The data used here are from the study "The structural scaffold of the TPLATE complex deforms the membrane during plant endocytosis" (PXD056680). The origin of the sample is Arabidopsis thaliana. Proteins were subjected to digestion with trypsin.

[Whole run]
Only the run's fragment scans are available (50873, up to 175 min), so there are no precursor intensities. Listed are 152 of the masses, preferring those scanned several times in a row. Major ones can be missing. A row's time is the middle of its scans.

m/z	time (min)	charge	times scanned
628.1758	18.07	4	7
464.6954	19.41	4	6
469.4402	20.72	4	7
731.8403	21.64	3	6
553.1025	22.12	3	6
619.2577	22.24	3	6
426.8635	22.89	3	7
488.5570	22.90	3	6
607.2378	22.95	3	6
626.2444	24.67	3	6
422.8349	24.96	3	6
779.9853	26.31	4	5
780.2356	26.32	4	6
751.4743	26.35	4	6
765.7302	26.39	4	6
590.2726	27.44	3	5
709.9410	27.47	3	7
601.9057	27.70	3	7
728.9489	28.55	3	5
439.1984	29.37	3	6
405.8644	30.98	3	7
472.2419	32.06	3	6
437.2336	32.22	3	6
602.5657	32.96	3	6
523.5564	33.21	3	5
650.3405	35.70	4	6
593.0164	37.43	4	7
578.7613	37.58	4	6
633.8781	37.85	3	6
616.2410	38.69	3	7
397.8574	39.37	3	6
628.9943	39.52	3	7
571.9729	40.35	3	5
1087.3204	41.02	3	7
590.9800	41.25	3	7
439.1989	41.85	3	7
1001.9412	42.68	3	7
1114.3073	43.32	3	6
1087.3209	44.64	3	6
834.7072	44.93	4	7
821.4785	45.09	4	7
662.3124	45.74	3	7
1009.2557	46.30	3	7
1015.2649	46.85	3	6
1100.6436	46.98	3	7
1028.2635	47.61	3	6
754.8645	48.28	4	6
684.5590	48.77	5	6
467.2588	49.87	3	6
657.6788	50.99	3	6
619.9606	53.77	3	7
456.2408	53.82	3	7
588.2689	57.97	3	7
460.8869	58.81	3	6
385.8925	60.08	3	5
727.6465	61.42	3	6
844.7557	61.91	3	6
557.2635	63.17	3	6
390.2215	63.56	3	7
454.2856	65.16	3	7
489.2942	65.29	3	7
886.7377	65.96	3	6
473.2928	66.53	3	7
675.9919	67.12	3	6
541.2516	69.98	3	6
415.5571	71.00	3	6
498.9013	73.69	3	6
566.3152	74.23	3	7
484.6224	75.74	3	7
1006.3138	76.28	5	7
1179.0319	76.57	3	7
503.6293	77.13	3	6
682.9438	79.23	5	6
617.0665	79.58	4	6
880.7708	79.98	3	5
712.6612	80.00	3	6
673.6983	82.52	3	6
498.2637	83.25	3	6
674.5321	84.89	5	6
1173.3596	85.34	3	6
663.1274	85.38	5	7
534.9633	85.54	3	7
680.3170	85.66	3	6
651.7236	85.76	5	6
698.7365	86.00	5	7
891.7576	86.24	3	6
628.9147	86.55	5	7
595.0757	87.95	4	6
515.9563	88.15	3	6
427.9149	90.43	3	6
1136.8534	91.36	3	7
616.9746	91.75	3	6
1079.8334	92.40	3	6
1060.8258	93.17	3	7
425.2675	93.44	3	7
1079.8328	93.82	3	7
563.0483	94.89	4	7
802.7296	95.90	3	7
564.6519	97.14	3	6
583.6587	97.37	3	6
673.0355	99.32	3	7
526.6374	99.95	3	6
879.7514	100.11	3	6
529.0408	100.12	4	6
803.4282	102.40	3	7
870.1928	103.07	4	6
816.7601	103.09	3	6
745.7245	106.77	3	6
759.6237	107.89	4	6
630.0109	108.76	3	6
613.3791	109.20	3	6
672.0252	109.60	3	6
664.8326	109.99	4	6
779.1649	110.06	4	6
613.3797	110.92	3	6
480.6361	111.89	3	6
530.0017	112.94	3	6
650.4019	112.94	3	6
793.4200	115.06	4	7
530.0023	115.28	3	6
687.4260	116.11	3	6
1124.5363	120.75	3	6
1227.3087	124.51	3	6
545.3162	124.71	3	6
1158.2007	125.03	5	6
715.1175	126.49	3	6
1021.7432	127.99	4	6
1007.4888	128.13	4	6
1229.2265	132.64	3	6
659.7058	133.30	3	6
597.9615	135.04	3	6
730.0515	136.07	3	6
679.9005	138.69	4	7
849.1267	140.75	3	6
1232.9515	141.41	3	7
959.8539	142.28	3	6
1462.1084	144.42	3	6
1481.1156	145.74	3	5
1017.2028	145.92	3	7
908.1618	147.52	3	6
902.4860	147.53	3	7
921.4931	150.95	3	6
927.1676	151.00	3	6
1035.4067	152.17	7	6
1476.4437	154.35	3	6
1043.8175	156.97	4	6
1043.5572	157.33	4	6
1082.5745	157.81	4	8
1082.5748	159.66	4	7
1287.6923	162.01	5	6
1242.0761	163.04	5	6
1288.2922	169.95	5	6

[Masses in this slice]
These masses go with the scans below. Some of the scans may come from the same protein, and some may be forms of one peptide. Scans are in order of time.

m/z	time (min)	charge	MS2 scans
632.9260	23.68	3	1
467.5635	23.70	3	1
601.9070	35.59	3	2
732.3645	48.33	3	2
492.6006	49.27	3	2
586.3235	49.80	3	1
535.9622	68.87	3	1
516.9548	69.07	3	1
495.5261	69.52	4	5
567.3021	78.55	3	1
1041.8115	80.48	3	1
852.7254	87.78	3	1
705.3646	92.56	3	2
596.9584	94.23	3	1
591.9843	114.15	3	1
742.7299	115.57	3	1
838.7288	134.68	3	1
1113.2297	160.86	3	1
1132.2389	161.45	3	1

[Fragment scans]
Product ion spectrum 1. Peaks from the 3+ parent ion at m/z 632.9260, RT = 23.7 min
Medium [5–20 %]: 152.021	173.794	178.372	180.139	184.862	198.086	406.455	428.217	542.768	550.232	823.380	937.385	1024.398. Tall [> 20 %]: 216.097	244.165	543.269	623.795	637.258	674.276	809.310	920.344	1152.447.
Interpreted peaks: 550.23 (y4); 637.26 (y5 +S); 809.31 (y7 +GD); 937.39 (y8 +Q); 1024.40 (y9 +S); 1152.45 (y11 +GA); 216.10 (b2 +SQ); 674.28 (b6); 920.34 (y8-17); 198.09 (b2-18)
Sequence: SQQSNEAGASQGDSDQC(+57.02)K (0.90)
Source protein: Protein PAL OF QUIRKY (POQ, Q9LF06)

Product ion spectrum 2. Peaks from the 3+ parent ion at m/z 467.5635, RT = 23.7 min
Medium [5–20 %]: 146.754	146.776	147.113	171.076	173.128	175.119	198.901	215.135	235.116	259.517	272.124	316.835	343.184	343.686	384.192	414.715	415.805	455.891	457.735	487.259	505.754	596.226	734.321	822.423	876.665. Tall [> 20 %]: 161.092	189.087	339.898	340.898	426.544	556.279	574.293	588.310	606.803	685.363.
Interpreted peaks: 175.12 (y1 +R); 487.26 (y5); 588.31 (y6 +T); 685.36 (y7 +P); 343.18 (y7^2+); 822.42 (y8 +H); 505.75 (y10^2+ +ST); 556.28 (y11^2+ +T); 606.80 (y12^2+ +T); 189.09 (b2 +ST); 171.08 (b2-18); 272.12 (b3-18); 161.09 (a2)
Sequence: STTTSTHPTGPASR (0.99)
Source protein: Uncharacterized protein (AXX17_At5g21780, A0A178UM03)

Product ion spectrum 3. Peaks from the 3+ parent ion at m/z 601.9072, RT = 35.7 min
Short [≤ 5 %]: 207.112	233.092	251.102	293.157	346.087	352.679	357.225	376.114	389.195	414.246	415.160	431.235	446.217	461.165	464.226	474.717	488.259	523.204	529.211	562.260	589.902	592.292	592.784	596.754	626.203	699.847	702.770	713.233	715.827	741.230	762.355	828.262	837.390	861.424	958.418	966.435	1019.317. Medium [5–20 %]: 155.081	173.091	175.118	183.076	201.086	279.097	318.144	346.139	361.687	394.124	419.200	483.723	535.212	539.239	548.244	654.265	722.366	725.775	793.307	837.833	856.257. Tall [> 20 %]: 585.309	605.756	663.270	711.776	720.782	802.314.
Interpreted peaks: 175.12 (y1 +R); 431.24 (y4 +GAQ); 488.26 (y5 +G); 585.31 (y6 +P); 293.16 (y6^2+); 722.37 (y7 +H); 361.69 (y7^2+); 837.39 (y8 +D); 419.20 (y8^2+); 966.44 (y9 +E); 483.72 (y9^2+); 548.24 (y10^2+ +E); 605.76 (y11^2+ +D); 663.27 (y12^2+ +D); 720.78 (y13^2+ +D); 802.31 (y14^2+ +Y); 535.21 (y14^3+); 837.83 (y15^2+ +A); 201.09 (b2 +EA); 474.72 (y9-18^2+); 539.24 (y10-18^2+); 596.75 (y11-18^2+); 654.27 (y12-18^2+); 711.78 (y13-18^2+); 793.31 (y14-18^2+); 183.08 (b2-18); 346.14 (b3-18); 461.17 (b4-18); 173.09 (a2); 155.08 (internal-PG); 251.10 (internal-YD-28); 279.10 (internal-YD); 346.09 (internal-DDD); 394.12 (internal-YDD)
Sequence: EAYDDDEEDHPGGAQR (0.99)
Source protein: Chaperone protein dnaJ 2 (ATJ2, P42825)

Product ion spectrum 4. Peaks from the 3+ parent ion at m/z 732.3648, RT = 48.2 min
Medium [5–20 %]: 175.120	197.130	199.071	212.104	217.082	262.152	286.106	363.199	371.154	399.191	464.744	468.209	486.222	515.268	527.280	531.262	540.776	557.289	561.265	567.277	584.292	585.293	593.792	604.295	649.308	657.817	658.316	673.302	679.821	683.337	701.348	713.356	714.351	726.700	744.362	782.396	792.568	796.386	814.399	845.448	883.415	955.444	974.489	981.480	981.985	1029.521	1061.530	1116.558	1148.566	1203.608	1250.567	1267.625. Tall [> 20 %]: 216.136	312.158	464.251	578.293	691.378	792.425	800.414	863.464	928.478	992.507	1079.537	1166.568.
Interpreted peaks: 175.12 (y1 +R); 262.15 (y2 +S); 363.20 (y3 +T); 464.25 (y4 +T); 578.29 (y5 +N); 691.38 (y6 +L); 792.43 (y7 +T); 863.46 (y8 +A); 992.51 (y9 +E); 1079.54 (y10 +S); 1166.57 (y11 +S); 1267.63 (y12 +T); 216.14 (b2 +SK); 527.28 (b5 +PVD); 701.35 (b7 +SS); 800.41 (b8 +V); 928.48 (b9 +Q); 464.74 (b9^2+); 1029.52 (b10 +T); 515.27 (b10^2+); 1116.56 (b11 +S); 1203.61 (b12 +S); 561.27 (y5-17); 845.45 (y8-18); 974.49 (y9-18); 1061.53 (y10-18); 531.26 (y10-18^2+); 1148.57 (y11-18); 883.42 (y17-18^2+); 981.48 (y19-18^2+); 981.99 (y19-17^2+); 683.34 (b7-18); 593.79 (b12-17^2+); 657.82 (b13-18^2+); 658.32 (b13-17^2+); 744.36 (b15-17^2+); 726.70 (precursor-17^3+); 197.13 (internal-PV); 199.07 (internal-SE-18); 217.08 (internal-SE); 312.16 (internal-PVD); 399.19 (internal-PVDS); 486.22 (internal-PVDSS); 585.29 (internal-PVDSSV)
Sequence: SKPVDSSVQTSSEATLNTTSR (0.99)
Source protein: Protein PAL OF QUIRKY (POQ, Q9LF06)

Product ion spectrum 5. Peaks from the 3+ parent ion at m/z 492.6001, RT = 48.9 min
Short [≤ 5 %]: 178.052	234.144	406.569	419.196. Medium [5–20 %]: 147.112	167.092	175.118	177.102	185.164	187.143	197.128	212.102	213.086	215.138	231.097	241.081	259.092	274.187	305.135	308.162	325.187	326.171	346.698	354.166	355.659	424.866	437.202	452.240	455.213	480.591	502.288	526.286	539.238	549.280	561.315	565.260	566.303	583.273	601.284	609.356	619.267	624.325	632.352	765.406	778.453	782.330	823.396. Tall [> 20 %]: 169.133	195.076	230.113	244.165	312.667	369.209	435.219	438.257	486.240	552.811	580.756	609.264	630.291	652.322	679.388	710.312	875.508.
Interpreted peaks: 147.11 (y1 +K); 244.17 (y2 +P); 566.30 (y4 +QH(+57.02)); 679.39 (y5 +L); 778.45 (y6 +V); 875.51 (y7 +P); 438.26 (y7^2+); 502.29 (y8^2+ +Q); 552.81 (y9^2+ +T); 609.36 (y10^2+ +L); 406.57 (y10^3+); 259.09 (b2 +EE); 601.28 (b5 +LTQ); 549.28 (y4-17); 241.08 (b2-18); 354.17 (b3-18); 455.21 (b4-18); 583.27 (b5-18); 231.10 (a2); 325.19 (internal-QPV); 632.35 (internal-PVLQH(+57.02))
Sequence: EELTQPVLQH(+57.02)PK (0.75)
Source protein: Protein PAL OF QUIRKY (POQ, Q9LF06), if the peptide is right

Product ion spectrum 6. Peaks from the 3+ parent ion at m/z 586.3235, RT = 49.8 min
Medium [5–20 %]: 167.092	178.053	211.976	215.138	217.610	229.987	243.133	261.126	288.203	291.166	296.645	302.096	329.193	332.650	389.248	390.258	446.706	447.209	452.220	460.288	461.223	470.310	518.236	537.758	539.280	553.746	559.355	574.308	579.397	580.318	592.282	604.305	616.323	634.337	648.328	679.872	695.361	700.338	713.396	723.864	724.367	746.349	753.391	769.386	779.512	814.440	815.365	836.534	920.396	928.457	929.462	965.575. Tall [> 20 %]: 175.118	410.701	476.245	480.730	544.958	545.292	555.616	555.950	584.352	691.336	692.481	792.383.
Interpreted peaks: 291.17 (y3 +GSK); 476.25 (y5 +GQ); 604.31 (y6 +Q); 691.34 (y7 +S); 792.38 (y8 +T); 579.40 (b5); 692.48 (b6 +L); 779.51 (b7 +S); 390.26 (b7^2+); 836.53 (b8 +G); 965.58 (b9 +E); 580.32 (precursor-18^3+)
Sequence: ILRPVLSGETSQGQGSK (0.99)
Source protein: Poly [ADP-ribose] polymerase 1 (PARP1, Q9ZP54)

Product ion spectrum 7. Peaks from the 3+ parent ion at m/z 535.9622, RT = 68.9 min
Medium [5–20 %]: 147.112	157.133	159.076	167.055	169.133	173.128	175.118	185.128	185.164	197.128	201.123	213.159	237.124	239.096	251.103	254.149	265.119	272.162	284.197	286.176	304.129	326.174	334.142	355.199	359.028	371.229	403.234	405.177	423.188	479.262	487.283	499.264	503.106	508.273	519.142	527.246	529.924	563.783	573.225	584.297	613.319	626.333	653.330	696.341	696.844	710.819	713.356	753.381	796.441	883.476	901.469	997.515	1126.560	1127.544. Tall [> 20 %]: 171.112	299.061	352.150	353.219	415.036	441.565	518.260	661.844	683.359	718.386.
Interpreted peaks: 175.12 (y1 +R); 626.33 (y5); 683.36 (y6 +G); 796.44 (y7 +L); 883.48 (y8 +S); 997.52 (y9 +N); 499.26 (y9^2+); 1126.56 (y10 +E); 563.78 (y10^2+); 613.32 (y11^2+ +V); 661.84 (y12^2+ +P); 441.57 (y12^3+); 718.39 (y13^2+ +L); 479.26 (y13^3+); 171.11 (b2 +AV); 284.20 (b3 +L); 653.33 (y12-17^2+); 326.17 (internal-PVE); 527.25 (internal-PVENS)
Sequence: AVLPVENSLGGSIH(+57.02)R (0.70)
Source protein: Arogenate dehydratase 4, chloroplastic (ADT4, O22241) (or a close relative), if the peptide is right

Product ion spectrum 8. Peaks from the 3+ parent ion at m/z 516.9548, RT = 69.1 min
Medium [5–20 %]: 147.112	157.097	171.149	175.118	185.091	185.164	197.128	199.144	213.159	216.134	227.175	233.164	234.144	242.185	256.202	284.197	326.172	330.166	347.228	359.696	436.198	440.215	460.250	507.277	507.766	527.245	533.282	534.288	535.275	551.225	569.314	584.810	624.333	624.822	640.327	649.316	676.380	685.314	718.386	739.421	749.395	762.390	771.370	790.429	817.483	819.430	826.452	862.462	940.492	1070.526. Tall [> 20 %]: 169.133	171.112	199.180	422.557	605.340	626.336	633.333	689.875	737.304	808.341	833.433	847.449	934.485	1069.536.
Interpreted peaks: 175.12 (y1 +R); 569.31 (y5); 626.34 (y6 +G); 739.42 (y7 +L); 826.45 (y8 +S); 940.49 (y9 +N); 1069.54 (y10 +E); 535.28 (y10^2+); 584.81 (y11^2+ +V); 633.33 (y12^2+ +P); 422.56 (y12^3+); 689.88 (y13^2+ +L); 460.25 (y13^3+); 171.11 (b2 +AV); 284.20 (b3 +L); 624.33 (y12-18^2+); 624.82 (y12-17^2+); 256.20 (a3); 326.17 (internal-PVE); 440.22 (internal-PVEN); 527.25 (internal-PVENS); 640.33 (internal-PVENSL)
Sequence: AVLPVENSLGGSIHR (0.99)
Source protein: Arogenate dehydratase 4, chloroplastic (ADT4, O22241) (or a close relative)

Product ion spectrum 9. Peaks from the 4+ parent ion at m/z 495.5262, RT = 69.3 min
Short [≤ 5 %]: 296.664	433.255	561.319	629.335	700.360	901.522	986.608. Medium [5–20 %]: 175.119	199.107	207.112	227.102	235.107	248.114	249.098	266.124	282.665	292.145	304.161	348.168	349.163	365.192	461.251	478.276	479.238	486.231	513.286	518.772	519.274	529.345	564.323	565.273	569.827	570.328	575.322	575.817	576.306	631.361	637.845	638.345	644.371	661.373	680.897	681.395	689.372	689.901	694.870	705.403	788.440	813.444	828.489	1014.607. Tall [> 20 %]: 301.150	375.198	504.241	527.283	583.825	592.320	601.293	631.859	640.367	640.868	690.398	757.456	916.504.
Interpreted peaks: 175.12 (y1 +R); 304.16 (y2 +E); 375.20 (y3 +A); 504.24 (y4 +E); 601.29 (y5 +P); 301.15 (y5^2+); 700.36 (y6 +V); 640.37 (b11^2+); 689.90 (b12^2+ +V); 486.23 (y4-18); 292.15 (y5-18^2+); 631.36 (b11-18^2+); 680.90 (b12-18^2+); 199.11 (internal-PE-28); 227.10 (internal-PE); 640.87 (b11^2+ isotope); 690.40 (b12^2+ isotope)
Sequence: QKIELKD(-18.01)IIESVPEAER (0.20) or QKIELKDIIES(-18.01)VPEAER (0.05) or QKIE(-18.01)LKDIIESVPEAER (0.05) or QKIELKDIIE(-18.01)SVPEAER (0.05)
Source protein: Glutamate synthase 1 [NADH], chloroplastic (GLT1, Q9LV03), if the peptide is right

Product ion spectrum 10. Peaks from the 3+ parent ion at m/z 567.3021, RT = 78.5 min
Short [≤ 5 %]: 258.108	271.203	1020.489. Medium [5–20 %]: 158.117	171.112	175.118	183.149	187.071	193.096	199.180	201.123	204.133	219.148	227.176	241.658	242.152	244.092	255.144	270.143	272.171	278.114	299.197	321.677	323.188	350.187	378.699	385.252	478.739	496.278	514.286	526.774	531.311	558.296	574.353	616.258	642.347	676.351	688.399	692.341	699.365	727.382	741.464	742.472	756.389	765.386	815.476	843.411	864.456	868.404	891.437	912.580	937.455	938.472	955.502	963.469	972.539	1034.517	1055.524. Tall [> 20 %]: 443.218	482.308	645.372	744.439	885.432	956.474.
Interpreted peaks: 175.12 (y1 +R); 272.17 (y2 +P); 645.37 (y6); 323.19 (y6^2+); 744.44 (y7 +V); 815.48 (y8 +A); 885.43 (b8); 956.47 (b9 +A); 1055.52 (b10 +V); 255.14 (y2-17); 242.15 (y4-18^2+); 868.40 (b8-17)
Sequence: EEN(+0.98)DAIVLAVGSTKPR (0.40) or NKDDVEALAVQLTQR (0.15)
Source protein: Glutamate synthase 1 [NADH], chloroplastic (GLT1, Q9LV03), if the peptide is right

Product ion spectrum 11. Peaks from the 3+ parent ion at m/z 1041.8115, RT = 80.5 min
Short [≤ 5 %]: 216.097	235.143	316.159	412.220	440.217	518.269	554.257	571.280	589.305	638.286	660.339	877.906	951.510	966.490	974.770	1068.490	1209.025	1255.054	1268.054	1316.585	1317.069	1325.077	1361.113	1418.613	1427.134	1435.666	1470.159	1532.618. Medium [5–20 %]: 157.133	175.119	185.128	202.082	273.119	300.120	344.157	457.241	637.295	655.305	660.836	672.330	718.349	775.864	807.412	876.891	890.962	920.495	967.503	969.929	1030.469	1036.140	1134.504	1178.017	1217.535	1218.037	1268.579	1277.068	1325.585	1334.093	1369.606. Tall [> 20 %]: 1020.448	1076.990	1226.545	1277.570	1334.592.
Interpreted peaks: 175.12 (y1 +R); 518.27 (y5); 589.31 (y6 +A); 660.34 (y7 +A); 807.41 (y8 +F); 920.50 (y9 +I); 660.84 (y12^2+ +RED); 718.35 (y13^2+ +D); 775.86 (y14^2+ +D); 876.89 (y16^2+ +SD); 969.93 (y18^2+ +GE); 1020.45 (y19^2+ +T); 1076.99 (y20^2+ +I); 1134.50 (y21^2+ +D); 1178.02 (y22^2+ +S); 1226.55 (y23^2+ +P); 1277.07 (y24^2+ +T); 1334.09 (y25^2+ +N); 1369.61 (y26^2+ +A); 1470.16 (y28^2+ +SN); 185.13 (b2 +LA); 457.24 (b5 +SNA); 571.28 (b6 +N); 672.33 (b7 +T); 1268.05 (b24^2+); 316.16 (y3-17); 1217.54 (y23-18^2+); 1218.04 (y23-17^2+); 1325.08 (y25-18^2+); 1325.59 (y25-17^2+); 440.22 (b5-17); 554.26 (b6-17); 655.31 (b7-17); 157.13 (a2); 1036.14 (precursor-17^3+); 202.08 (internal-SN); 216.10 (internal-NT); 273.12 (internal-ASN); 300.12 (internal-PSD); 344.16 (internal-ASNA); 1277.57 (y24^2+ isotope); 1334.59 (y25^2+ isotope)
Sequence: LASNANTPSDITGESDDDREDIFAAANSAR (0.99)
Source protein: Uncharacterized protein (AXX17_At5g21780, A0A178UM03)

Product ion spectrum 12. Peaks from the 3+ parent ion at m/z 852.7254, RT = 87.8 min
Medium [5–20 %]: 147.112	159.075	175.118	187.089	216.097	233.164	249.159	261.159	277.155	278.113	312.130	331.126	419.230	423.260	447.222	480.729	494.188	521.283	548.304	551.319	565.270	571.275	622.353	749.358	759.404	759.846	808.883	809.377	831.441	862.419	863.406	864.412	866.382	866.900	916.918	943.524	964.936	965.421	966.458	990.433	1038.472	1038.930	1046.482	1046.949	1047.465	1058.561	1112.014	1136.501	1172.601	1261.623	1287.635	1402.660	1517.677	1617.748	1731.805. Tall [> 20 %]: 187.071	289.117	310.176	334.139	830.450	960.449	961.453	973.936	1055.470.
Interpreted peaks: 147.11 (y1 +K); 310.18 (y2 +Y); 423.26 (y3 +I); 551.32 (y4 +Q); 622.35 (y5 +A); 759.40 (y6 +H); 830.45 (y7 +A); 943.52 (y8 +I); 1058.56 (y9 +D); 1172.60 (y10 +N); 1287.64 (y11 +D); 1402.66 (y12 +D); 1517.68 (y13 +D); 808.88 (y14^2+ +V); 866.38 (y15^2+ +D); 916.92 (y16^2+ +T); 973.94 (y17^2+ +N); 1055.47 (y18^2+ +Y); 1112.01 (y19^2+ +I); 187.07 (b2 +DA); 334.14 (b3 +F); 447.22 (b4 +I); 964.94 (y17-18^2+); 965.42 (y17-17^2+); 1046.95 (y18-17^2+); 1136.50 (b10-18); 159.08 (a2); 419.23 (a4); 216.10 (internal-NT); 233.16 (internal-FI-28); 249.16 (internal-IY-28); 261.16 (internal-FI); 277.16 (internal-IY); 278.11 (internal-YN); 331.13 (internal-NTD); 494.19 (internal-YNTD)
Sequence: DAFIYNTDVDDDNDIAHAQIYK (0.99)
Source protein: Protein PAL OF QUIRKY (POQ, Q9LF06)

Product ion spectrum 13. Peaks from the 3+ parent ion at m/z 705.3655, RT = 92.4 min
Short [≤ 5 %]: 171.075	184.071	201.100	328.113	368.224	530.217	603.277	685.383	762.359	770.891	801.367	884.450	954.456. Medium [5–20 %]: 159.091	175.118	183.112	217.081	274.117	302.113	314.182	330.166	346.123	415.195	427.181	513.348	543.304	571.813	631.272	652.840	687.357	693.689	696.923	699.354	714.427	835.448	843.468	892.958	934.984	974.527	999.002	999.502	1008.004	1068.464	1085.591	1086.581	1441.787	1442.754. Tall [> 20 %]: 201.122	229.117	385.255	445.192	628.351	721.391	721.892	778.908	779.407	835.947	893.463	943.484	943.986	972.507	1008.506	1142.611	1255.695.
Interpreted peaks: 175.12 (y1 +R); 385.26 (y3 +PI); 513.35 (y4 +K); 714.43 (y6 +SN); 843.47 (y7 +E); 972.51 (y8 +E); 1085.59 (y9 +I); 543.30 (y9^2+); 1142.61 (y10 +G); 571.81 (y10^2+); 1255.70 (y11 +L); 628.35 (y11^2+); 1441.79 (y12 +W); 721.39 (y12^2+); 778.91 (y13^2+ +D); 835.45 (y14^2+ +I); 892.96 (y15^2+ +D); 943.48 (y16^2+ +T); 1008.00 (y17^2+ +E); 229.12 (b2 +VE); 330.17 (b3 +T); 445.19 (b4 +D); 368.22 (y3-17); 884.45 (y15-17^2+); 999.00 (y17-18^2+); 999.50 (y17-17^2+); 427.18 (b4-18); 954.46 (b8-18); 201.12 (a2); 699.35 (precursor-18^3+); 217.08 (internal-TD); 274.12 (internal-DW-28); 302.11 (internal-DW); 328.11 (internal-ETD-18); 346.12 (internal-ETD); 415.20 (internal-IDW); 159.09 (W immonium); 721.89 (y12^2+ isotope); 779.41 (y13^2+ isotope); 835.95 (y14^2+ isotope); 893.46 (y15^2+ isotope); 943.99 (y16^2+ isotope); 1008.51 (y17^2+ isotope)
Sequence: VETDIDWLGIEESNKPIR (0.99)
Source protein: Protein PAL OF QUIRKY (POQ, Q9LF06)

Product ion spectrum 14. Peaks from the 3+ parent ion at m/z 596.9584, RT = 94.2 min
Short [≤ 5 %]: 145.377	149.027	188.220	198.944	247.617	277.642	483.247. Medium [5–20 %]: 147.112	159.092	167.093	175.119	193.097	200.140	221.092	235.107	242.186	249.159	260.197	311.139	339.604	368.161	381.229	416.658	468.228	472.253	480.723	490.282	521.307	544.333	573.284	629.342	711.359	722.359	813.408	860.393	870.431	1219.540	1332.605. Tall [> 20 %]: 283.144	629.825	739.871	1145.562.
Interpreted peaks: 147.11 (y1 +K); 260.20 (y2 +L); 521.31 (y4 +NF); 472.25 (y7^2+ +DH(+57.02)I); 1145.56 (y9 +SD); 573.28 (y9^2+); 629.83 (y10^2+ +I); 711.36 (y11^2+ +Y); 739.87 (y12^2+ +G); 813.41 (y13^2+ +F); 311.14 (b2 +YF); 368.16 (b3 +G); 242.19 (y2-18); 283.14 (a2); 193.10 (internal-GY-28); 221.09 (internal-GY)
Sequence: YFGYISDDH(+57.02)INFLK (0.65) or YFGYISDD(+57.02)HINFLK (0.10)
Source protein: Serine/arginine repetitive matrix protein (AXX17_At2g14750, A0A178VYY7), if the peptide is right

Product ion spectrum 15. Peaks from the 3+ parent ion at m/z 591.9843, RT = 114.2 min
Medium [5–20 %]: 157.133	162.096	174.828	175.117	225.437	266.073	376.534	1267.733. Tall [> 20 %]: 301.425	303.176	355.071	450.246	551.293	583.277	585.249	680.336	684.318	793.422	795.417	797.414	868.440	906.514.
Interpreted peaks: 175.12 (y1 +R); 303.18 (y3 +AG); 450.25 (y4 +F); 551.29 (y5 +T); 680.34 (y6 +E); 793.42 (y7 +L); 906.51 (y8 +L); 795.42 (y15^2+); 868.44 (b9); 157.13 (a2); 585.25 (internal-PDVSDA)
Sequence: LAPDVSDAVLLETFAGR (0.99)
Source protein: Polyadenylate-binding protein RBP47A (RBP47A, F4I3B3)

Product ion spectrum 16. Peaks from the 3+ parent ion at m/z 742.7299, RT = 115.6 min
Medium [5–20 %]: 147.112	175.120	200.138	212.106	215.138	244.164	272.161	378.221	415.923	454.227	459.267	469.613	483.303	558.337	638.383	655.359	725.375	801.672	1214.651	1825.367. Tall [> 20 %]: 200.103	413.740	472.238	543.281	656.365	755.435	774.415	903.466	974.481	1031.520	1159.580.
Interpreted peaks: 175.12 (y1 +R); 459.27 (y4 +NGL); 558.34 (y5 +V); 774.42 (y7 +SE); 903.47 (y8 +E); 974.48 (y9 +A); 1031.52 (y10 +G); 1159.58 (y11 +Q); 472.24 (b4); 543.28 (b5 +A); 656.37 (b6 +I); 755.44 (b7 +V); 454.23 (b4-18); 272.16 (a2); 200.10 (internal-AQ)
Sequence: (+57.02)-LETAAIVAQLQGAESEVNGLR (0.70)
Source protein: Uncharacterized protein T31B5_80 (T31B5_80, Q9LYV0), if the peptide is right

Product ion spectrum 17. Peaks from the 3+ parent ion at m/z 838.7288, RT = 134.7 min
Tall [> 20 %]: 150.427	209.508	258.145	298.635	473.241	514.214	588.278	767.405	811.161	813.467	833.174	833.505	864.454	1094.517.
Interpreted peaks: 767.41 (y7); 864.45 (y8 +P); 1094.52 (y10 +DD); 473.24 (b4)
Sequence: IDPFDLLAGEDFSDDPSSASLFR (0.60)
Source protein: Trafficking protein particle complex subunit 13 (AN1_LOCUS11328, A0A654F2Y3), if the peptide is right

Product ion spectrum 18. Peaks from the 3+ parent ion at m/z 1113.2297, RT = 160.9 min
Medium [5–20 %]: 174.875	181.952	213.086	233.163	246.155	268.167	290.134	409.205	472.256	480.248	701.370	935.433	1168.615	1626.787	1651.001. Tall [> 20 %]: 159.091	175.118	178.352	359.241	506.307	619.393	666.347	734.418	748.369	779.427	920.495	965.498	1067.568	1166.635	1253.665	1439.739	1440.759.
Interpreted peaks: 175.12 (y1 +R); 246.16 (y2 +A); 359.24 (y3 +I); 506.31 (y4 +F); 619.39 (y5 +I); 734.42 (y6 +D); 920.50 (y7 +W); 1067.57 (y8 +F); 1166.64 (y9 +V); 1253.67 (y10 +S); 1439.74 (y11 +W); 666.35 (b7); 779.43 (b8 +I); 965.50 (b10 +DA); 213.09 (internal-PD); 268.17 (internal-PVA); 409.21 (internal-PDPV); 472.26 (internal-PGGFL); 480.25 (internal-PDPVA); 159.09 (W immonium)
Sequence: VSPDPVAIDAPGGFLFEWWSVFWDIFIAR (0.99)
Source protein: Transcriptional corepressor LEUNIG_HOMOLOG (LUH, O48847)

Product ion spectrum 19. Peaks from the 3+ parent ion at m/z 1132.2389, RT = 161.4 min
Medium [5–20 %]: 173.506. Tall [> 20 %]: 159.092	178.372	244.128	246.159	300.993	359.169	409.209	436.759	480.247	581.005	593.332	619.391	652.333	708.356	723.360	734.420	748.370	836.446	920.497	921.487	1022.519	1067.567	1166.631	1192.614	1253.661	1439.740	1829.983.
Interpreted peaks: 246.16 (y2 +AR); 619.39 (y5 +IFI); 734.42 (y6 +D); 920.50 (y7 +W); 1067.57 (y8 +F); 1166.63 (y9 +V); 1253.66 (y10 +S); 1439.74 (y11 +W); 244.13 (b2 +(+57.02)-VS); 652.33 (b6); 723.36 (b7 +A); 836.45 (b8 +I); 1022.52 (b10 +DA); 359.17 (internal-PGGF); 409.21 (internal-PDPV); 480.25 (internal-PDPVA); 159.09 (W immonium)
Sequence: (+57.02)-VSPDPVAIDAPGGFLFEWWSVFWDIFIAR (0.40)
Source protein: Transcriptional corepressor LEUNIG_HOMOLOG (LUH, O48847), if the peptide is right

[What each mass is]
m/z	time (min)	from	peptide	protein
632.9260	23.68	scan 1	SQQSNEAGASQGDSDQC(+57.02)K	POQ
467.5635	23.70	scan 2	STTTSTHPTGPASR	Uncharacterized protein (A0A178UM03)
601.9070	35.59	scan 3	EAYDDDEEDHPGGAQR	ATJ2
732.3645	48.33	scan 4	SKPVDSSVQTSSEATLNTTSR	POQ
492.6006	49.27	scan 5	EELTQPVLQH(+57.02)PK (uncertain)	POQ, if the peptide is right
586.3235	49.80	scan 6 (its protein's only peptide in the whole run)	ILRPVLSGETSQGQGSK	PARP1 (rests on one peptide)
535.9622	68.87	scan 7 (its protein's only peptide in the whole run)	AVLPVENSLGGSIH(+57.02)R (uncertain)	ADT4 (or a close relative), if the peptide is right (rests on one peptide)
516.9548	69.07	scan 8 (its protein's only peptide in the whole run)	AVLPVENSLGGSIHR	ADT4 (or a close relative) (rests on one peptide)
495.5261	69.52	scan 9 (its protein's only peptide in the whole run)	QKIELKD(-18.01)IIESVPEAER (only a guess)	GLT1, if the peptide is right (rests on one peptide)
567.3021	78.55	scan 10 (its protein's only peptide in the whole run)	EEN(+0.98)DAIVLAVGSTKPR (only a guess)	GLT1, if the peptide is right (rests on one peptide)
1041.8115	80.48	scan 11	LASNANTPSDITGESDDDREDIFAAANSAR	Uncharacterized protein (A0A178UM03)
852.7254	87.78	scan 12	DAFIYNTDVDDDNDIAHAQIYK	POQ
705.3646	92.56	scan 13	VETDIDWLGIEESNKPIR	POQ
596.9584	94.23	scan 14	YFGYISDDH(+57.02)INFLK (uncertain)	Serine/arginine repetitive matrix protein (A0A178VYY7), if the peptide is right
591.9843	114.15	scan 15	LAPDVSDAVLLETFAGR	RBP47A
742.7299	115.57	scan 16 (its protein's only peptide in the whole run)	(+57.02)-LETAAIVAQLQGAESEVNGLR (uncertain)	Uncharacterized protein T31B5_80 (Q9LYV0), if the peptide is right (rests on one peptide)
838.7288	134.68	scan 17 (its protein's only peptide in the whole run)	IDPFDLLAGEDFSDDPSSASLFR (uncertain)	Trafficking protein particle complex subunit 13 (A0A654F2Y3), if the peptide is right (rests on one peptide)
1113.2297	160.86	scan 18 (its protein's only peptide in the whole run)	VSPDPVAIDAPGGFLFEWWSVFWDIFIAR	LUH (rests on one peptide)
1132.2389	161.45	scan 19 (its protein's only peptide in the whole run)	(+57.02)-VSPDPVAIDAPGGFLFEWWSVFWDIFIAR (only a guess)	LUH, if the peptide is right (rests on one peptide)

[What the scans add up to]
- Scans 1, 4, 12 and 13: 4 peptides of Protein PAL OF QUIRKY (POQ, Q9LF06). These scans cover residues 140-175 and 422-464 of its 476 residues. Scan 5 may belong here too.
- Scans 2 and 11: 2 peptides of Uncharacterized protein (AXX17_At5g21780, A0A178UM03). These scans cover residues 559-588 and 1074-1087 of its 1154 residues.